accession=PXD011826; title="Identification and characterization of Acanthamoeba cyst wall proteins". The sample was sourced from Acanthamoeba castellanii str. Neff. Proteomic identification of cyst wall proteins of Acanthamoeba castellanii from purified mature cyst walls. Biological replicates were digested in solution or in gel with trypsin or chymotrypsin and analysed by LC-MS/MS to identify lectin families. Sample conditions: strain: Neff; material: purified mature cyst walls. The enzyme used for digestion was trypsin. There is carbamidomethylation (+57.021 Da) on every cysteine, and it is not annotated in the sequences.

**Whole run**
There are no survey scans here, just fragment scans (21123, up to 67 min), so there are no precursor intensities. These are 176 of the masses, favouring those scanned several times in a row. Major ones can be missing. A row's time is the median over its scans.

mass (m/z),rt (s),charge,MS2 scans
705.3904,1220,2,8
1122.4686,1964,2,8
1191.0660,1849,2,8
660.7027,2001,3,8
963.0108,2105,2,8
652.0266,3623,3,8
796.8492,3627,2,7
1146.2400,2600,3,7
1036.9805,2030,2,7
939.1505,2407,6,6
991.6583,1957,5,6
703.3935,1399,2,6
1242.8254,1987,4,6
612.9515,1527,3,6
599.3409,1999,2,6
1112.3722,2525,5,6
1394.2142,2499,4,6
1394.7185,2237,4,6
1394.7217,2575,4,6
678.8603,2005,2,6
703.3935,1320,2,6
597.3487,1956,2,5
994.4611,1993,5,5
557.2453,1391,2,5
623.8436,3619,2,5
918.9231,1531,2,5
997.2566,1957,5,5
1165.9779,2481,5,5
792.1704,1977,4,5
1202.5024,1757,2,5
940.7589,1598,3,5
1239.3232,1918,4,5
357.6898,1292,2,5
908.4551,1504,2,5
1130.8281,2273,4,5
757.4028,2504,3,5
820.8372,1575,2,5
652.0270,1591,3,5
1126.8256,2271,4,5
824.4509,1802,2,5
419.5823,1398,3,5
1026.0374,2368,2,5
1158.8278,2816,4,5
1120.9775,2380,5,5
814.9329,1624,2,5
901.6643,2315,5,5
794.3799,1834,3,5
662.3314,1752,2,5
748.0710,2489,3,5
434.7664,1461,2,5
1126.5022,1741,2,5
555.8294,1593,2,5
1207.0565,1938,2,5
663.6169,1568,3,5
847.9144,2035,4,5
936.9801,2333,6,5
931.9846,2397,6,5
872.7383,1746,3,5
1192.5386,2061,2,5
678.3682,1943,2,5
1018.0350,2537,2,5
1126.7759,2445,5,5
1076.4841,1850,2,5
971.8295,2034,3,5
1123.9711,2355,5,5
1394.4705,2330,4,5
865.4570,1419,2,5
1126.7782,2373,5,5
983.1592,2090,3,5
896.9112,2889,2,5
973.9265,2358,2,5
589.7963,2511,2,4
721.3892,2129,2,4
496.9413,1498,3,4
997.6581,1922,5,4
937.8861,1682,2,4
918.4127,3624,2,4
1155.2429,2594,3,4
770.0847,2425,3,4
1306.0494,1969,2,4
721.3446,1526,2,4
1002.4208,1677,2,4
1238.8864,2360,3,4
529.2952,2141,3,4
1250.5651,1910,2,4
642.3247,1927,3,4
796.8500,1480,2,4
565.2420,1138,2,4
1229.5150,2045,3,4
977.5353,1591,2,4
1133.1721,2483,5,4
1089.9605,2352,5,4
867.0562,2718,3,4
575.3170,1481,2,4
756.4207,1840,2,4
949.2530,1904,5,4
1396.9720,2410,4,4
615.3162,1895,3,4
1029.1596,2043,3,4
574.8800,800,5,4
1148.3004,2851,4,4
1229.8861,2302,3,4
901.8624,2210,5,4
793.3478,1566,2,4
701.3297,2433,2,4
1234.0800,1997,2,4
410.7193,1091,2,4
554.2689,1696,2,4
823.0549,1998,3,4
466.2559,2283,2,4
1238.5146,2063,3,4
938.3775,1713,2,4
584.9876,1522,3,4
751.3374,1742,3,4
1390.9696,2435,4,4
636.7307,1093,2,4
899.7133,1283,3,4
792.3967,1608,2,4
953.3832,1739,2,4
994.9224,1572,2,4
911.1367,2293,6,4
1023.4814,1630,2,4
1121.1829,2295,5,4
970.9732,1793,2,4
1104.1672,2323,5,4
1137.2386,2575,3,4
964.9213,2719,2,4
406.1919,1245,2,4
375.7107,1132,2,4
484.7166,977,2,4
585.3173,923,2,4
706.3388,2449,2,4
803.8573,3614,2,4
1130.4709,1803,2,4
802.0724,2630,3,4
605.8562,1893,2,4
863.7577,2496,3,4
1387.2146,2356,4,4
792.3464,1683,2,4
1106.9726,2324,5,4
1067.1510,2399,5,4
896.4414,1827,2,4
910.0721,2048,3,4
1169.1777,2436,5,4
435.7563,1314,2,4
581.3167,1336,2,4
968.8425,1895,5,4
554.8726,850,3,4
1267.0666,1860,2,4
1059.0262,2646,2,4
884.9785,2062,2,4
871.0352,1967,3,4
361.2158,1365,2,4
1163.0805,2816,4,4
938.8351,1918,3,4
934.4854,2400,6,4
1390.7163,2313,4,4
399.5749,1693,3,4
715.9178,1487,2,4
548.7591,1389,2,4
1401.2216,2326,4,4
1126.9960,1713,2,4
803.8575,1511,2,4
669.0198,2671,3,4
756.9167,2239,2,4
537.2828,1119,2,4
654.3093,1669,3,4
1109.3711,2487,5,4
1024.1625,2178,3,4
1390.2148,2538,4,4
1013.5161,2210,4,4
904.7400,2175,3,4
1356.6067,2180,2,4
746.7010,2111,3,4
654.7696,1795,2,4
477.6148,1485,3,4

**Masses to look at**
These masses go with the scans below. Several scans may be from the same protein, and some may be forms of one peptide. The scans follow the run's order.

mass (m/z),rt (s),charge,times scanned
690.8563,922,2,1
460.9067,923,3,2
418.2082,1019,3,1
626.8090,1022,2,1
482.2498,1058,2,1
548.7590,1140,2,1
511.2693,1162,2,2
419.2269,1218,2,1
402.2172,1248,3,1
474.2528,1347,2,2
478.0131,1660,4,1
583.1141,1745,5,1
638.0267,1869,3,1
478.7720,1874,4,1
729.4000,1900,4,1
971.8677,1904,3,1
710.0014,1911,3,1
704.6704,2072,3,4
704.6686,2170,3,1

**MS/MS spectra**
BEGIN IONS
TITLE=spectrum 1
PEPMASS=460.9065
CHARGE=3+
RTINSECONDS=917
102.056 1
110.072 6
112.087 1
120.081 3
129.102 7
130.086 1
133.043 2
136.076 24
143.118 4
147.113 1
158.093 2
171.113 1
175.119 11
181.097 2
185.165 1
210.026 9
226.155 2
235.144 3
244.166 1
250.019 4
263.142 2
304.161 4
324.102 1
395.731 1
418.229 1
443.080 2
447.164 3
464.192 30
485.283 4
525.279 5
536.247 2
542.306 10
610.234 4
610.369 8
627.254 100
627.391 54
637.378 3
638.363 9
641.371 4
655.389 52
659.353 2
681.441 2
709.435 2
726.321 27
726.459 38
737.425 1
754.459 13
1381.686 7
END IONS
Identified fragments: 175.119 -> y1, 304.161 -> y2, 464.192 -> y3, 627.254 -> y4, 726.321 -> y5, 485.283 -> b4, 542.306 -> b5, 655.389 -> b6, 754.459 -> b7, 158.093 -> y1-NH3, 447.164 -> y3-NH3, 610.234 -> y4-NH3, 525.279 -> b5-NH3, 263.142 -> b5-NH3²⁺, 637.378 -> b6-H2O, 638.363 -> b6-NH3, 737.425 -> b7-NH3, 627.391 -> a6, 726.459 -> a7, 143.118 -> int. GL-CO, 171.113 -> int. GL, 324.102 -> int. YC, 102.056 -> imm(E), 112.087 -> imm(R-NH3), 133.043 -> imm(C(cam)), 136.076 -> imm(Y)
Candidate sequences: {"KRAEGLVYCER": 0.99}
Source protein: CBS domain containing protein (ACA1_077280, L8GM13)

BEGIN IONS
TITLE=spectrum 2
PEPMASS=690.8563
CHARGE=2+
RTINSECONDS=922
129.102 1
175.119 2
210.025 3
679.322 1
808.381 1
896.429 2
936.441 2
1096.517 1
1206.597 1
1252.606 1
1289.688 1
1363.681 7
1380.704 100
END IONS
Identified fragments: 175.119 -> y1, 896.429 -> y7, 1096.517 -> y9, 1252.606 -> y10, 1206.597 -> b10, 1380.704 -> prec
Candidate sequences: {"KRAEGLVYCER": 0.90}
Source protein: CBS domain containing protein (ACA1_077280, L8GM13)

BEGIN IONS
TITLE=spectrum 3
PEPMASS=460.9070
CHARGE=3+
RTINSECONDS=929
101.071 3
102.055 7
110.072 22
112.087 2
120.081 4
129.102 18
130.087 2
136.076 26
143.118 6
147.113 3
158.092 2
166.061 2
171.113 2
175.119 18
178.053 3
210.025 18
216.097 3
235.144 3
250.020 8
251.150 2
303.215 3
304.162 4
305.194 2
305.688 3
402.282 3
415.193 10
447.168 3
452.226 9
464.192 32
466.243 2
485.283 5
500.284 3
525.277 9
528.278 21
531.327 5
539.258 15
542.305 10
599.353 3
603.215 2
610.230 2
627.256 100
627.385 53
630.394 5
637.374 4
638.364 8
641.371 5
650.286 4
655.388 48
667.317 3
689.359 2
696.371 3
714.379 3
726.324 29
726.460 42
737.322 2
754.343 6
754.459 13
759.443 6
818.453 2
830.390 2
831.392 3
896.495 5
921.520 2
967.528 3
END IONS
Same precursor as scan 1 and at about the same time. The peaks in common include that scan's b5, b6, b7, y1, y2, y3, y4 and y5.
Identified fragments: 175.119 -> y1, 304.162 -> y2, 464.192 -> y3, 627.256 -> y4, 726.324 -> y5, 485.283 -> b4, 542.305 -> b5, 655.388 -> b6, 754.459 -> b7, 158.092 -> y1-NH3, 447.168 -> y3-NH3, 610.230 -> y4-NH3, 525.277 -> b5-NH3, 637.374 -> b6-H2O, 638.364 -> b6-NH3, 726.460 -> a7, 143.118 -> int. GL-CO, 171.113 -> int. GL, 102.055 -> imm(E), 112.087 -> imm(R-NH3), 136.076 -> imm(Y)
Candidate sequences: {"KRAEGLVYCER": 0.99}
Source protein: CBS domain containing protein (ACA1_077280, L8GM13)

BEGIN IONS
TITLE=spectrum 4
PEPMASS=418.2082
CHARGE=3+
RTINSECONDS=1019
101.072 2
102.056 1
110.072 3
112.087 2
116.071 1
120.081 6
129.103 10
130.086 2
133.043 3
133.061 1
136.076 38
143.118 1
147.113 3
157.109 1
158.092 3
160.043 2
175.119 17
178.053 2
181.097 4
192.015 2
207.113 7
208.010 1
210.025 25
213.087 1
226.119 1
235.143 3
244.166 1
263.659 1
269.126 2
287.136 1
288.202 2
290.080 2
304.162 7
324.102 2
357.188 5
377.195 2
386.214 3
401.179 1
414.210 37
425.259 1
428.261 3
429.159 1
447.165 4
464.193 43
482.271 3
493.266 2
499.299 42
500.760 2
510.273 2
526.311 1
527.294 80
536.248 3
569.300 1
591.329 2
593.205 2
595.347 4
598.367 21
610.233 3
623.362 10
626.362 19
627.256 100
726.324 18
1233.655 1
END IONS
Against scan 1, this peptide measures about 128.09 Da lighter. Recurring here: that scan's y1, y2, y3, y4 and y5. Shifted by that mass: that scan's b4 to 357.188 (b3 here), b5 to 414.210 (b4 here), b6 to 527.294 (b5 here), b7 to 626.362 (b6 here).
Identified fragments: 175.119 -> y1, 304.162 -> y2, 464.193 -> y3, 627.256 -> y4, 726.324 -> y5, 357.188 -> b3, 414.210 -> b4, 527.294 -> b5, 626.362 -> b6, 157.109 -> y1-H2O, 158.092 -> y1-NH3, 287.136 -> y2-NH3, 447.165 -> y3-NH3, 610.233 -> y4-NH3, 510.273 -> b5-NH3, 386.214 -> b7-H2O²⁺, 499.299 -> a5, 598.367 -> a6, 290.080 -> int. CE, 324.102 -> int. YC, 102.056 -> imm(E), 112.087 -> imm(R-NH3), 133.043 -> imm(C(cam)), 136.076 -> imm(Y)
Candidate sequences: {"RAEGLVYCER": 0.99}
Source protein: CBS domain containing protein (ACA1_077280, L8GM13)

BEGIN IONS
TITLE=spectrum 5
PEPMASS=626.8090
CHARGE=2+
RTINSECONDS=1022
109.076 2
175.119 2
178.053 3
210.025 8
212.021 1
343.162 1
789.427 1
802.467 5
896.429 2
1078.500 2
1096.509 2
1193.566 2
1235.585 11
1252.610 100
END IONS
Compared with scan 2, the neutral mass is about 128.09 Da lighter. Recurring here: scan 2's y1, y7 and y9. Moved by the same mass: that scan's b10 to 1078.500 (b9 here).
Identified fragments: 175.119 -> y1, 896.429 -> y7, 1096.509 -> y9, 789.427 -> b7, 1078.500 -> b9, 1252.610 -> prec
Candidate sequences: {"RAEGLVYCER": 0.90}
Source protein: CBS domain containing protein (ACA1_077280, L8GM13)

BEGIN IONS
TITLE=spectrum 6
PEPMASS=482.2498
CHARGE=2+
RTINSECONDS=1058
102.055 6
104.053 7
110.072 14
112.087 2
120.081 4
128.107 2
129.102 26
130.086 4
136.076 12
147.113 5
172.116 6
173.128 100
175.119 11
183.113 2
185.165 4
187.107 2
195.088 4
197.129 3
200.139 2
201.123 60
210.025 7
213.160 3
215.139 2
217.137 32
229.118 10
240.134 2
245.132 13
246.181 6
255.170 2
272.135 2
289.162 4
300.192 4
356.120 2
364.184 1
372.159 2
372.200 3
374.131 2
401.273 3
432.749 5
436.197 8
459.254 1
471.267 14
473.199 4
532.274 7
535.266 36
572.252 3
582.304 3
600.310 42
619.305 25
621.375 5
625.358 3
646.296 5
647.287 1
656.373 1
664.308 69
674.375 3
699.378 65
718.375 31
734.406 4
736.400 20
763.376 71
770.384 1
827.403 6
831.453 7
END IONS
Identified fragments: 175.119 -> y1, 289.162 -> y2, 436.197 -> y3, 535.266 -> y4, 664.308 -> y5, 763.376 -> y6, 201.123 -> b2, 300.192 -> b3, 272.135 -> y2-NH3, 372.200 -> y3-CH4SO, 471.267 -> y4-CH4SO, 600.310 -> y5-CH4SO, 646.296 -> y5-H2O, 647.287 -> y5-NH3, 699.378 -> y6-CH4SO, 183.113 -> b2-H2O, 173.128 -> a2, 185.165 -> int. LV-CO, 213.160 -> int. LV, 229.118 -> int. VE, 102.055 -> imm(E), 104.053 -> imm(M), 112.087 -> imm(R-NH3)
Candidate sequences: {"SLVEVM[Oxidation]NR": 0.99}
Source protein: CBS domain containing protein (ACA1_077280, L8GM13)

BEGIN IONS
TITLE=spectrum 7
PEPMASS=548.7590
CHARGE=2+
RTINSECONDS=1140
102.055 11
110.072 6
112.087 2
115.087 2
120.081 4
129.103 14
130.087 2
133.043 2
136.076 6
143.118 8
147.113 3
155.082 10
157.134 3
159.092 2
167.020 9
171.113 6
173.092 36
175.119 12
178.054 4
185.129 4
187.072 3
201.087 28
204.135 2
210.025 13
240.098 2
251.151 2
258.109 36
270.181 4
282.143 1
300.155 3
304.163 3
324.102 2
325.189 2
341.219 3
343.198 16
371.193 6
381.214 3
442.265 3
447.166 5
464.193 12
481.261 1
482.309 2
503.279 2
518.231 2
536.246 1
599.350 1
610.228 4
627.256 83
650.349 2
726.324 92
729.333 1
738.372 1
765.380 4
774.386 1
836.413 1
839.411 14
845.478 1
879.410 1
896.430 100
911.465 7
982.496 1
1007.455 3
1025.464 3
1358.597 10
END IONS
Relative to scan 4, the neutral mass is about 156.10 Da lighter. Recurring here: that scan's y1, y2, y3, y4 and y5. Shifted by that mass: that scan's b3 to 201.087 (b2 here), b4 to 258.109 (b3 here), b5 to 371.193 (b4 here).
Identified fragments: 175.119 -> y1, 304.163 -> y2, 464.193 -> y3, 627.256 -> y4, 726.324 -> y5, 839.411 -> y6, 896.430 -> y7, 1025.464 -> y8, 201.087 -> b2, 258.109 -> b3, 371.193 -> b4, 447.166 -> y3-NH3, 610.228 -> y4-NH3, 879.410 -> y7-NH3, 1007.455 -> y8-H2O, 240.098 -> b3-H2O, 173.092 -> a2, 343.198 -> a4, 143.118 -> int. GL-CO, 171.113 -> int. GL, 187.072 -> int. EG, 270.181 -> int. GLV, 282.143 -> int. EGL-H2O, 300.155 -> int. EGL, 324.102 -> int. YC, 102.055 -> imm(E), 112.087 -> imm(R-NH3), 133.043 -> imm(C(cam)), 136.076 -> imm(Y)
Candidate sequences: {"AEGLVYCER": 0.99}
Source protein: CBS domain containing protein (ACA1_077280, L8GM13)

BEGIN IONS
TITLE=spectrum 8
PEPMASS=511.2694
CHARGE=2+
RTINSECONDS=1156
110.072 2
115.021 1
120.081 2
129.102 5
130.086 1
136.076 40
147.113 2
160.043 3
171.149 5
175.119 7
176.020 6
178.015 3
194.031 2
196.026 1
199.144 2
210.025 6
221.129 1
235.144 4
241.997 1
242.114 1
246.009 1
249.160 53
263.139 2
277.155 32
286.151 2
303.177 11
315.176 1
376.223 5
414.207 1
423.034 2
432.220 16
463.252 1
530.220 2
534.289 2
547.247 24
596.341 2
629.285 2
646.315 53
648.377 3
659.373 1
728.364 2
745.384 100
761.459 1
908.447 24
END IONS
Identified fragments: 175.119 -> y1, 303.177 -> y2, 432.220 -> y3, 547.247 -> y4, 646.315 -> y5, 745.384 -> y6, 908.447 -> y7, 277.155 -> b2, 376.223 -> b3, 286.151 -> y2-NH3, 414.207 -> y3-H2O, 530.220 -> y4-NH3, 629.285 -> y5-NH3, 728.364 -> y6-NH3, 249.160 -> a2, 171.149 -> int. VV-CO, 199.144 -> int. VV, 235.144 -> int. YV-CO, 263.139 -> int. YV, 136.076 -> imm(Y)
Candidate sequences: {"LYVVDEQR": 0.99}
Source protein: CBS domain containing protein (ACA1_077280, L8GM13)

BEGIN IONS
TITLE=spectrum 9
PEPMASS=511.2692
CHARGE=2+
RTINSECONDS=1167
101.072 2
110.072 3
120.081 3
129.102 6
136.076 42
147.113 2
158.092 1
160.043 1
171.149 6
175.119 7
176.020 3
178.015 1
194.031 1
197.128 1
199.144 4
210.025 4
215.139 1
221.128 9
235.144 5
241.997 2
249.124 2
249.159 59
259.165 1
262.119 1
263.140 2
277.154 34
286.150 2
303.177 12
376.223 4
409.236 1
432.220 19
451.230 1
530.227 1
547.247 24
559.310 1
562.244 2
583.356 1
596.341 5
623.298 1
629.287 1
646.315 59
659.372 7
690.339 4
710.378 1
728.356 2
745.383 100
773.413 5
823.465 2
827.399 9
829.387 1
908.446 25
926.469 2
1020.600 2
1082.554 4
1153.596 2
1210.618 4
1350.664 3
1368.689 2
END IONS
Same precursor as scan 8 and at about the same time. Shared peaks include scan 8's b3, y1, y2, y3, y4, y5, y6 and y7.
Identified fragments: 175.119 -> y1, 303.177 -> y2, 432.220 -> y3, 547.247 -> y4, 646.315 -> y5, 745.383 -> y6, 908.446 -> y7, 277.154 -> b2, 376.223 -> b3, 158.092 -> y1-NH3, 286.150 -> y2-NH3, 629.287 -> y5-NH3, 728.356 -> y6-NH3, 249.159 -> a2, 171.149 -> int. VV-CO, 199.144 -> int. VV, 235.144 -> int. YV-CO, 263.140 -> int. YV, 101.072 -> imm(Q), 136.076 -> imm(Y)
Candidate sequences: {"LYVVDEQR": 0.99}
Source protein: CBS domain containing protein (ACA1_077280, L8GM13)

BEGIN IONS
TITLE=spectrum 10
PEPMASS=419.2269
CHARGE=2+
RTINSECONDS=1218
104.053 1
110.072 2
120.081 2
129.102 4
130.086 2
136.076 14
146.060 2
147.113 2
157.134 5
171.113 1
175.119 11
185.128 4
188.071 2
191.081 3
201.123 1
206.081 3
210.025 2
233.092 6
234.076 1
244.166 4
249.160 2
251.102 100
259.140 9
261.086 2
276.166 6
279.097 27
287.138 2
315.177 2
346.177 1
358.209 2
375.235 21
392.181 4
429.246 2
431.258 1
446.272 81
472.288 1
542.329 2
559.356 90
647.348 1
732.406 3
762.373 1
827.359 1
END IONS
Identified fragments: 175.119 -> y1, 276.166 -> y2, 375.235 -> y3, 446.272 -> y4, 559.356 -> y5, 279.097 -> b2, 392.181 -> b3, 259.140 -> y2-NH3, 358.209 -> y3-NH3, 429.246 -> y4-NH3, 542.329 -> y5-NH3, 261.086 -> b2-H2O, 251.102 -> a2, 157.134 -> int. LA-CO, 171.113 -> int. AV, 185.128 -> int. LA, 201.123 -> int. VT, 136.076 -> imm(Y)
Candidate sequences: {"DYLAVTR": 0.99}
Source protein: CBS domain containing protein (ACA1_077280, L8GM13)

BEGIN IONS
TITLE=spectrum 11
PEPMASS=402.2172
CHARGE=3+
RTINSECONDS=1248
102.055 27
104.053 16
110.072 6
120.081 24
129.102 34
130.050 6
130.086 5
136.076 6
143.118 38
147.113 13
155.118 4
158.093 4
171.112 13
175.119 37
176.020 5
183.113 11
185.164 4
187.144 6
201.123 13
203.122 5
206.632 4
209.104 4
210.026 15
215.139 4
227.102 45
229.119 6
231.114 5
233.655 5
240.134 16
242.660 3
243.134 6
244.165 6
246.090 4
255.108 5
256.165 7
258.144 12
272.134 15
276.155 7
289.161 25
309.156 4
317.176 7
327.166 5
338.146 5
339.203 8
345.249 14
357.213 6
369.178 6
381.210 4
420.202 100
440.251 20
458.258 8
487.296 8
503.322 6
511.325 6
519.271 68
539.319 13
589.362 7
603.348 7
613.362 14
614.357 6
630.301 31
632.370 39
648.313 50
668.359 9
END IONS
Identified fragments: 175.119 -> y1, 289.161 -> y2, 420.202 -> y3, 519.271 -> y4, 648.313 -> y5, 258.144 -> b2, 458.258 -> b4, 158.093 -> y1-NH3, 272.134 -> y2-NH3, 630.301 -> y5-H2O, 240.134 -> b2-H2O, 327.166 -> b3-H2O, 440.251 -> b4-H2O, 539.319 -> b5-H2O, 668.359 -> b6-H2O, 102.055 -> a1, 183.113 -> int. SL-H2O, 201.123 -> int. SL, 203.122 -> int. VM-CO, 229.119 -> int. VE, 231.114 -> int. VM, 246.090 -> int. MN, 104.053 -> imm(M)
Candidate sequences: {"EKSLVEVMNR": 0.99}
Source protein: CBS domain containing protein (ACA1_077280, L8GM13)

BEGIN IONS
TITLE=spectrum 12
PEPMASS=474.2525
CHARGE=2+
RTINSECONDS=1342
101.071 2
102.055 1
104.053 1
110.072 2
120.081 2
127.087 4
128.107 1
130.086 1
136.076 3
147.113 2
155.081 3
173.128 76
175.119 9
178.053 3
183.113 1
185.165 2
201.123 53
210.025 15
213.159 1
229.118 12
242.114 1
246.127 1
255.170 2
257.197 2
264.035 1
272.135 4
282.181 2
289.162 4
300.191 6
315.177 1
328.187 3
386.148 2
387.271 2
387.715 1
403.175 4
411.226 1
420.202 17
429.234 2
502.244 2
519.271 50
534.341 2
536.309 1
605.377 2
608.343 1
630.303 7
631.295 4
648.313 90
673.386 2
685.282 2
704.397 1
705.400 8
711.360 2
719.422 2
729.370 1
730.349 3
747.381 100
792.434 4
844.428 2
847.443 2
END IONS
Compared with scan 6, this peptide measures about 15.99 Da lighter. The peaks in common include scan 6's b2, b3, y1 and y2. Moved by the same mass: that scan's y3 to 420.202, y4 to 519.271, y5 to 648.313, y6 to 747.381.
Identified fragments: 175.119 -> y1, 289.162 -> y2, 420.202 -> y3, 519.271 -> y4, 648.313 -> y5, 747.381 -> y6, 201.123 -> b2, 300.191 -> b3, 429.234 -> b4, 272.135 -> y2-NH3, 403.175 -> y3-NH3, 502.244 -> y4-NH3, 630.303 -> y5-H2O, 729.370 -> y6-H2O, 730.349 -> y6-NH3, 183.113 -> b2-H2O, 282.181 -> b3-H2O, 411.226 -> b4-H2O, 173.128 -> a2, 185.165 -> int. LV-CO, 213.159 -> int. LV, 229.118 -> int. VE, 328.187 -> int. VEV, 102.055 -> imm(E), 104.053 -> imm(M)
Candidate sequences: {"SLVEVMNR": 0.99}
Source protein: CBS domain containing protein (ACA1_077280, L8GM13)

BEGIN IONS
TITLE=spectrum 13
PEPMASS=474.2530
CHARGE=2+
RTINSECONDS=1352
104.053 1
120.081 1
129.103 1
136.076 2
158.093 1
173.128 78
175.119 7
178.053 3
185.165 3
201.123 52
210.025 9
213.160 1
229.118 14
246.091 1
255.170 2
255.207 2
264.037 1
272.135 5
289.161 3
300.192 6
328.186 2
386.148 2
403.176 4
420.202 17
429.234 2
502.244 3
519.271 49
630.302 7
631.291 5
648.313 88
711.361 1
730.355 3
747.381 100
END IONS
The same precursor as scan 12 and at about the same time. The peaks in common include scan 12's b3, b4, y1, y2, y3, y4, y5 and y6.
Identified fragments: 175.119 -> y1, 289.161 -> y2, 420.202 -> y3, 519.271 -> y4, 648.313 -> y5, 747.381 -> y6, 201.123 -> b2, 300.192 -> b3, 429.234 -> b4, 158.093 -> y1-NH3, 272.135 -> y2-NH3, 403.176 -> y3-NH3, 502.244 -> y4-NH3, 630.302 -> y5-H2O, 631.291 -> y5-NH3, 730.355 -> y6-NH3, 173.128 -> a2, 185.165 -> int. LV-CO, 213.160 -> int. LV, 229.118 -> int. VE, 246.091 -> int. MN, 328.186 -> int. VEV, 104.053 -> imm(M)
Candidate sequences: {"SLVEVMNR": 0.99}
Source protein: CBS domain containing protein (ACA1_077280, L8GM13)

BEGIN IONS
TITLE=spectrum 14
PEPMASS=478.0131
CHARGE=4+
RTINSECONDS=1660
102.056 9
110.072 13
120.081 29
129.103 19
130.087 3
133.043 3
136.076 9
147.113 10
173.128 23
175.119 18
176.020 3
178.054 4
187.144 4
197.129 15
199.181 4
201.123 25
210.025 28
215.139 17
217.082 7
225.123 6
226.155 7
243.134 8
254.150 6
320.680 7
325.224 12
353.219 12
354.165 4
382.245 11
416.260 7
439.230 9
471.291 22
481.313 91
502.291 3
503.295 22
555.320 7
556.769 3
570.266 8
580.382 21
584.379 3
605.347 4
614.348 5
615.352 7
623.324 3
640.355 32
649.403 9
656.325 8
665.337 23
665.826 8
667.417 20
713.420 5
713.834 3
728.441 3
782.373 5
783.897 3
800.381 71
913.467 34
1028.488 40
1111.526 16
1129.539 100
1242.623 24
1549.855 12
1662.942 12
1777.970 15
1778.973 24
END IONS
Identified fragments: 175.119 -> y1, 416.260 -> y3, 503.295 -> y4, 640.355 -> y5, 320.680 -> y5²⁺, 800.381 -> y6, 913.467 -> y7, 1028.488 -> y8, 1129.539 -> y9, 1242.623 -> y10, 665.337 -> y11²⁺, 226.155 -> b2, 325.224 -> b3, 382.245 -> b4, 481.313 -> b5, 580.382 -> b6, 667.417 -> b7, 623.324 -> y5-NH3, 782.373 -> y6-H2O, 1111.526 -> y9-H2O, 556.769 -> y9-NH3²⁺, 656.325 -> y11-H2O²⁺, 783.897 -> y14-H2O²⁺, 649.403 -> b7-H2O, 173.128 -> int. SL-CO, 187.144 -> int. LT-CO, 197.129 -> int. PV, 201.123 -> int. SL, 215.139 -> int. LT, 217.082 -> int. TD, 254.150 -> int. PVG, 353.219 -> int. PVGV, 110.072 -> imm(H), 133.043 -> imm(C(cam))
Candidate sequences: {"KPVGVVSLTDICHSLQR": 0.99}
Source protein: CBS domain containing protein (ACA1_077280, L8GM13)

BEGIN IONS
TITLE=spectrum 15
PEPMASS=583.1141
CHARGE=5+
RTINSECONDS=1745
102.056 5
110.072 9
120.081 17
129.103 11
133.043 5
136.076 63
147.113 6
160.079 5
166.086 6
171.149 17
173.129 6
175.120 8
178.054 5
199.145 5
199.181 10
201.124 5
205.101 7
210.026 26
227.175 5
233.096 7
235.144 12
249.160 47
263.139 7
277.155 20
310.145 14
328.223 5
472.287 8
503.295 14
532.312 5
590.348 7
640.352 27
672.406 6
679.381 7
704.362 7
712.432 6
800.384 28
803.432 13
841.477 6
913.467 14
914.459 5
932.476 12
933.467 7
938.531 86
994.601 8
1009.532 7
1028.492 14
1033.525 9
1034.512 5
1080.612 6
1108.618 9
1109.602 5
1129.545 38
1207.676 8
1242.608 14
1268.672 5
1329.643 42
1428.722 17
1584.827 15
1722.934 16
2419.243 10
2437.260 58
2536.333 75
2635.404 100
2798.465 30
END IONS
Against scan 14, the neutral mass is about 1002.51 Da heavier. Recurring here: scan 14's y1, y4, y5, y6, y7, y8 and y9.
Identified fragments: 175.120 -> y1, 503.295 -> y4, 640.352 -> y5, 800.384 -> y6, 913.467 -> y7, 1028.492 -> y8, 1129.545 -> y9, 1428.722 -> y12, 1584.827 -> y14, 2437.260 -> y21, 2536.333 -> y22, 1268.672 -> y22²⁺, 2635.404 -> y23, 2798.465 -> y24, 277.155 -> b2, 2419.243 -> y21-H2O, 249.160 -> a2, 171.149 -> int. VV-CO, 173.129 -> int. SL-CO, 199.145 -> int. VV, 201.124 -> int. SL, 235.144 -> int. YV-CO, 263.139 -> int. YV, 102.056 -> imm(E), 110.072 -> imm(H), 133.043 -> imm(C(cam)), 136.076 -> imm(Y)
Candidate sequences: {"LYVVDEQRKPVGVVSLTDICHSLQR": 0.99}
Source protein: CBS domain containing protein (ACA1_077280, L8GM13)

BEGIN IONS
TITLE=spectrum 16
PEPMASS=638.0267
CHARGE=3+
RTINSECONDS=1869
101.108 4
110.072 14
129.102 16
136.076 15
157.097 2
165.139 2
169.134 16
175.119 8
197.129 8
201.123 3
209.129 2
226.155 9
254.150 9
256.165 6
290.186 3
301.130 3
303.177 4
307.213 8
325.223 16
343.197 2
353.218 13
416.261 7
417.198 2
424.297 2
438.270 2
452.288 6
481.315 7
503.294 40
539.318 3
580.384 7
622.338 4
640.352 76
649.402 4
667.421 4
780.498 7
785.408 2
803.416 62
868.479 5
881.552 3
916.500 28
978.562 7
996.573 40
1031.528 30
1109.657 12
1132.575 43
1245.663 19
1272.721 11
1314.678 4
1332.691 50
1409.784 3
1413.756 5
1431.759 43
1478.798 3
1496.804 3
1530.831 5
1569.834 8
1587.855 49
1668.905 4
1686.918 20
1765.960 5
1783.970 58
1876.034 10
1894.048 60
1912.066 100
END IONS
Identified fragments: 175.119 -> y1, 303.177 -> y2, 416.261 -> y3, 503.294 -> y4, 640.352 -> y5, 226.155 -> b2, 325.223 -> b3, 481.315 -> b5, 580.384 -> b6, 780.498 -> b8, 881.552 -> b9, 996.573 -> b10, 1109.657 -> b11, 622.338 -> y5-H2O, 209.129 -> b2-NH3, 307.213 -> b3-H2O, 649.402 -> b7-H2O, 978.562 -> b10-H2O, 101.108 -> a1, 254.150 -> int. PVG, 256.165 -> int. VGV, 343.197 -> int. GVVS, 353.218 -> int. PVGV, 417.198 -> int. SLTD, 452.288 -> int. PVGVV, 539.318 -> int. PVGVVS, 110.072 -> imm(H)
Candidate sequences: {"KPVGVVSLTDICHSLQR with an M+3 precursor": 0.90}
Source protein: CBS domain containing protein (ACA1_077280, L8GM13)

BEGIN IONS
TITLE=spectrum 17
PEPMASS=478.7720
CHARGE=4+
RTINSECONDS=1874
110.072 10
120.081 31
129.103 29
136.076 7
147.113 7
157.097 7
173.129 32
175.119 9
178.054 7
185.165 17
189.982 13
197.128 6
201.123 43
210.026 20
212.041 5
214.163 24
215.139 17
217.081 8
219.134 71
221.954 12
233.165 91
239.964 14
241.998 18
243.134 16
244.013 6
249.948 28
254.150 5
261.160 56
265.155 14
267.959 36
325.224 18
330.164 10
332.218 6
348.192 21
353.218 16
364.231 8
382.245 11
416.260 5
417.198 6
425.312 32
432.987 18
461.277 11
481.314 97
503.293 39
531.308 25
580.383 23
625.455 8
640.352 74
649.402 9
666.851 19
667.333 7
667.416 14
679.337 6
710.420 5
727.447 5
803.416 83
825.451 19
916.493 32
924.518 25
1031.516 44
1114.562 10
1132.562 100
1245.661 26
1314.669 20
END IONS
Identified fragments: 175.119 -> y1, 416.260 -> y3, 503.293 -> y4, 640.352 -> y5, 325.224 -> b3, 382.245 -> b4, 481.314 -> b5, 580.383 -> b6, 667.416 -> b7, 364.231 -> b4-H2O, 649.402 -> b7-H2O, 254.150 -> int. PVG, 330.164 -> int. LTD, 353.218 -> int. PVGV, 417.198 -> int. SLTD, 110.072 -> imm(H)
Candidate sequences: {"KPVGVVSLTDICHSLQR with an M+3 precursor": 0.90}
Source protein: CBS domain containing protein (ACA1_077280, L8GM13)

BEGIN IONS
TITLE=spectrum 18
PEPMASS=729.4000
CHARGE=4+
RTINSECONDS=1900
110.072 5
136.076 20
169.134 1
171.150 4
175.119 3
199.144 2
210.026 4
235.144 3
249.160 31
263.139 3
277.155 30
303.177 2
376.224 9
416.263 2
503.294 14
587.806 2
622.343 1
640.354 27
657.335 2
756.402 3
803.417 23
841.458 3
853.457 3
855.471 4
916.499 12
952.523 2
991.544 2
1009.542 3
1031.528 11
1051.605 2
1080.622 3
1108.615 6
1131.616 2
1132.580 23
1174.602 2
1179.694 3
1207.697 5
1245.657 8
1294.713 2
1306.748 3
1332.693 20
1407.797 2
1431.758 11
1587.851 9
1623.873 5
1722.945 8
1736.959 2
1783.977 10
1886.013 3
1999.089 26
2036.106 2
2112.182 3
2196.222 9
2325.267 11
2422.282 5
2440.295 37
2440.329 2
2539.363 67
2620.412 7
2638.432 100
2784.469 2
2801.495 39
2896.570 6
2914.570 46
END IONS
Identified fragments: 175.119 -> y1, 303.177 -> y2, 416.263 -> y3, 503.294 -> y4, 640.354 -> y5, 277.155 -> b2, 376.224 -> b3, 1131.616 -> b9, 1999.089 -> b18, 2112.182 -> b19, 622.343 -> y5-H2O, 991.544 -> b18-NH3²⁺, 249.160 -> a2, 110.072 -> imm(H), 136.076 -> imm(Y)
Candidate sequences: {"LYVVDEQRKPVGVVSLTDICHSLQR with an M+3 precursor": 0.90}
Source protein: CBS domain containing protein (ACA1_077280, L8GM13)

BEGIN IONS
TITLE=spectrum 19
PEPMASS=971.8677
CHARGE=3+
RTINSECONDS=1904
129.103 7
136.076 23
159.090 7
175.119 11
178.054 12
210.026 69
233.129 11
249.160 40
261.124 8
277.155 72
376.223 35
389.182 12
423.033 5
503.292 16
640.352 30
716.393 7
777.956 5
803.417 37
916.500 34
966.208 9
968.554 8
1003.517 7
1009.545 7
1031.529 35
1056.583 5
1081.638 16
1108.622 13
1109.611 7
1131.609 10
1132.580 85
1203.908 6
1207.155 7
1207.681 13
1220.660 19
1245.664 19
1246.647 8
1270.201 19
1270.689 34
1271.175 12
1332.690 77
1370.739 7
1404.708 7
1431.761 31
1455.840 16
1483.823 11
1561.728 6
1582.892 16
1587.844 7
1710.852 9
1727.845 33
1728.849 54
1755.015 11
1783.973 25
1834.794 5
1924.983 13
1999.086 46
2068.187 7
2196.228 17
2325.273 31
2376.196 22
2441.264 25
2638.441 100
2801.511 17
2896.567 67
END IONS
Identified fragments: 175.119 -> y1, 503.292 -> y4, 640.352 -> y5, 277.155 -> b2, 376.223 -> b3, 1003.517 -> b8, 1131.609 -> b9, 1483.823 -> b13, 1582.892 -> b14, 1999.086 -> b18, 1056.583 -> b19²⁺, 249.160 -> a2, 136.076 -> imm(Y)
Candidate sequences: {"LYVVDEQRKPVGVVSLTDICHSLQR with an M+2 precursor": 0.90}
Source protein: CBS domain containing protein (ACA1_077280, L8GM13)

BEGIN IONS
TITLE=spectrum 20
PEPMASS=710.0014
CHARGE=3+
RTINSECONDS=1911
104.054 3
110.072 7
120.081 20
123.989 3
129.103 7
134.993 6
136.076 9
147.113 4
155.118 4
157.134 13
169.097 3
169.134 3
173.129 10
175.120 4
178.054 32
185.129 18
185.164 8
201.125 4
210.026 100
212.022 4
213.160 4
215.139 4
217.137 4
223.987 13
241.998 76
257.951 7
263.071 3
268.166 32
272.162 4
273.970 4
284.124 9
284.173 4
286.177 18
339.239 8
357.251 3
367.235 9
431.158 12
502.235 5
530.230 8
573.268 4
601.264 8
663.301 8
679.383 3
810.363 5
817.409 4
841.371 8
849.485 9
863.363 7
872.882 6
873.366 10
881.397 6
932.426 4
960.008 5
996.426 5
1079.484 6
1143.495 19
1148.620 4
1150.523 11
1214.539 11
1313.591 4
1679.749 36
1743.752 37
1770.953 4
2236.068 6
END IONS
Identified fragments: 147.113 -> y1, 284.173 -> y2, 663.301 -> y5, 810.363 -> y6, 881.397 -> y7, 996.426 -> y8, 1143.495 -> y9, 1214.539 -> y10, 1313.591 -> y11, 1743.752 -> y15, 185.129 -> b2, 286.177 -> b3, 129.103 -> y1-H2O, 817.409 -> y7-CH4SO, 932.426 -> y8-CH4SO, 1679.749 -> y15-CH4SO, 863.363 -> y15-H2O²⁺, 268.166 -> b3-H2O, 367.235 -> b4-H2O, 157.134 -> a2, 272.162 -> int. ATV, 284.124 -> int. PAD, 431.158 -> int. PADM[Oxidation], 530.230 -> int. PADM[Oxidation]V, 601.264 -> int. PADM[Oxidation]VA, 104.054 -> imm(M), 110.072 -> imm(H), 120.081 -> imm(F)
Candidate sequences: {"LATVPADM[Oxidation]VAFDAFMTM[Oxidation]HK": 0.50, "LATVPADM[Oxidation]VAFDAFM[Oxidation]TMHK": 0.45}
The site of the modification is ambiguous.
Source protein: CBS domain containing protein (ACA1_077280, L8GM13)

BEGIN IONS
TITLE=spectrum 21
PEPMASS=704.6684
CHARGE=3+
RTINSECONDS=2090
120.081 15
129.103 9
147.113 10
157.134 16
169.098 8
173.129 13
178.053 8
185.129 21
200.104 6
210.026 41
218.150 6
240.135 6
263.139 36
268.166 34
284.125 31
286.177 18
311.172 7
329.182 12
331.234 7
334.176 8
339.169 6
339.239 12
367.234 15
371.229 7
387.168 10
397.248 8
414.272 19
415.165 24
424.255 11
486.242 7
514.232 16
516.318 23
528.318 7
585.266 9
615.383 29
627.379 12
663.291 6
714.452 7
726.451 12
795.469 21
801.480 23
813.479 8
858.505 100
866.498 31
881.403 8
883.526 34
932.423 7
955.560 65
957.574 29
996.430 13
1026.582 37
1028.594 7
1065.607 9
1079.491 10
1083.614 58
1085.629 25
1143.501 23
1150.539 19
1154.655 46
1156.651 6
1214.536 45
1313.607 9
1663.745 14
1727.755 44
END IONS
Identified fragments: 147.113 -> y1, 663.291 -> y5, 881.403 -> y7, 996.430 -> y8, 1143.501 -> y9, 1214.536 -> y10, 1313.607 -> y11, 1727.755 -> y15, 185.129 -> b2, 286.177 -> b3, 129.103 -> y1-H2O, 1150.539 -> y10-CH4SO, 268.166 -> b3-H2O, 367.234 -> b4-H2O, 157.134 -> a2, 284.125 -> int. PAD, 415.165 -> int. PADM, 514.232 -> int. PADMV, 120.081 -> imm(F)
Candidate sequences: {"LATVPADMVAFDAFM[Oxidation]TMHK": 0.50, "LATVPADMVAFDAFMTM[Oxidation]HK": 0.45}
The site of the modification is ambiguous.
Source protein: CBS domain containing protein (ACA1_077280, L8GM13)

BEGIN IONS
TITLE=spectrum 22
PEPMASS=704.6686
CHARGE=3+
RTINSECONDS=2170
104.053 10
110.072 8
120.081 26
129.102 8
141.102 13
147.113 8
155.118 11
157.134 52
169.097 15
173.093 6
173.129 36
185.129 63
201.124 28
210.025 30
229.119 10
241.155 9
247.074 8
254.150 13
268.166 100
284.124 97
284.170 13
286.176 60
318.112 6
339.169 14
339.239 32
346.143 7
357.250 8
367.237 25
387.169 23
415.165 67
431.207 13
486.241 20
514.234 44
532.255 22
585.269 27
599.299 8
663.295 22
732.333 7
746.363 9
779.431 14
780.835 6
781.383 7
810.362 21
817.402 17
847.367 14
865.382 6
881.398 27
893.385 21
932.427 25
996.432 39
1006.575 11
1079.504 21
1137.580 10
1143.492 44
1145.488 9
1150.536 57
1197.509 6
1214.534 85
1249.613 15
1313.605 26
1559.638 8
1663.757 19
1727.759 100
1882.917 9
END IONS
Identified fragments: 147.113 -> y1, 284.170 -> y2, 431.207 -> y3, 532.255 -> y4, 663.295 -> y5, 810.362 -> y6, 881.398 -> y7, 996.432 -> y8, 1143.492 -> y9, 1214.534 -> y10, 1313.605 -> y11, 1727.759 -> y15, 185.129 -> b2, 286.176 -> b3, 129.102 -> y1-H2O, 599.299 -> y5-CH4SO, 746.363 -> y6-CH4SO, 817.402 -> y7-CH4SO, 932.427 -> y8-CH4SO, 1079.504 -> y9-CH4SO, 1150.536 -> y10-CH4SO, 1197.509 -> y10-NH3, 1663.757 -> y15-CH4SO, 268.166 -> b3-H2O, 367.237 -> b4-H2O, 157.134 -> a2, 141.102 -> int. PA-CO, 169.097 -> int. PA, 173.093 -> int. AT, 173.129 -> int. TV-CO, 201.124 -> int. TV, 247.074 -> int. DM, 284.124 -> int. PAD, 318.112 -> int. ADM, 346.143 -> int. DMV, 415.165 -> int. PADM, 514.234 -> int. PADMV, 585.269 -> int. PADMVA, 104.053 -> imm(M), 110.072 -> imm(H), 120.081 -> imm(F)
Candidate sequences: {"LATVPADMVAFDAFMTM[Oxidation]HK": 0.99}
Source protein: CBS domain containing protein (ACA1_077280, L8GM13)

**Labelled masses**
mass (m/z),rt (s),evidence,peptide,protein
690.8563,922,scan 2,KRAEGLVYCER,CBS domain containing protein (L8GM13)
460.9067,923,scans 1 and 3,KRAEGLVYCER,CBS domain containing protein (L8GM13)
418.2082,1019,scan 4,RAEGLVYCER,CBS domain containing protein (L8GM13)
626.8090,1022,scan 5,RAEGLVYCER,CBS domain containing protein (L8GM13)
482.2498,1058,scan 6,SLVEVM[Oxidation]NR,CBS domain containing protein (L8GM13)
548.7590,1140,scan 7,AEGLVYCER,CBS domain containing protein (L8GM13)
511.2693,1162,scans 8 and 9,LYVVDEQR,CBS domain containing protein (L8GM13)
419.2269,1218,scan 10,DYLAVTR,CBS domain containing protein (L8GM13)
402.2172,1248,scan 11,EKSLVEVMNR,CBS domain containing protein (L8GM13)
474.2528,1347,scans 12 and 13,SLVEVMNR,CBS domain containing protein (L8GM13)
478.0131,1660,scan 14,KPVGVVSLTDICHSLQR,CBS domain containing protein (L8GM13)
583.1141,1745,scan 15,LYVVDEQRKPVGVVSLTDICHSLQR,CBS domain containing protein (L8GM13)
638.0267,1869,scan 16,KPVGVVSLTDICHSLQR with an M+3 precursor,CBS domain containing protein (L8GM13)
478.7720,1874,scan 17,KPVGVVSLTDICHSLQR with an M+3 precursor,CBS domain containing protein (L8GM13)
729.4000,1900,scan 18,LYVVDEQRKPVGVVSLTDICHSLQR with an M+3 precursor,CBS domain containing protein (L8GM13)
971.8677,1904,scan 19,LYVVDEQRKPVGVVSLTDICHSLQR with an M+2 precursor,CBS domain containing protein (L8GM13)
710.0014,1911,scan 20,LATVPADM[Oxidation]VAFDAFMTM[Oxidation]HK (site uncertain),CBS domain containing protein (L8GM13)
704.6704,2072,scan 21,LATVPADMVAFDAFM[Oxidation]TMHK (site uncertain),CBS domain containing protein (L8GM13)
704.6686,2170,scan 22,LATVPADMVAFDAFMTM[Oxidation]HK,CBS domain containing protein (L8GM13)

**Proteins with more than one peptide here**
- Scans 1, 2, 3, 4, 5, 6, 7, 8, 9, 10, 11, 12, 13, 14, 15, 16, 17, 18, 19, 20, 21 and 22: 10 peptides of CBS domain containing protein (ACA1_077280, L8GM13). These scans cover residues 191-209, 249-255, 262-282 and 291-315 of its 318 residues.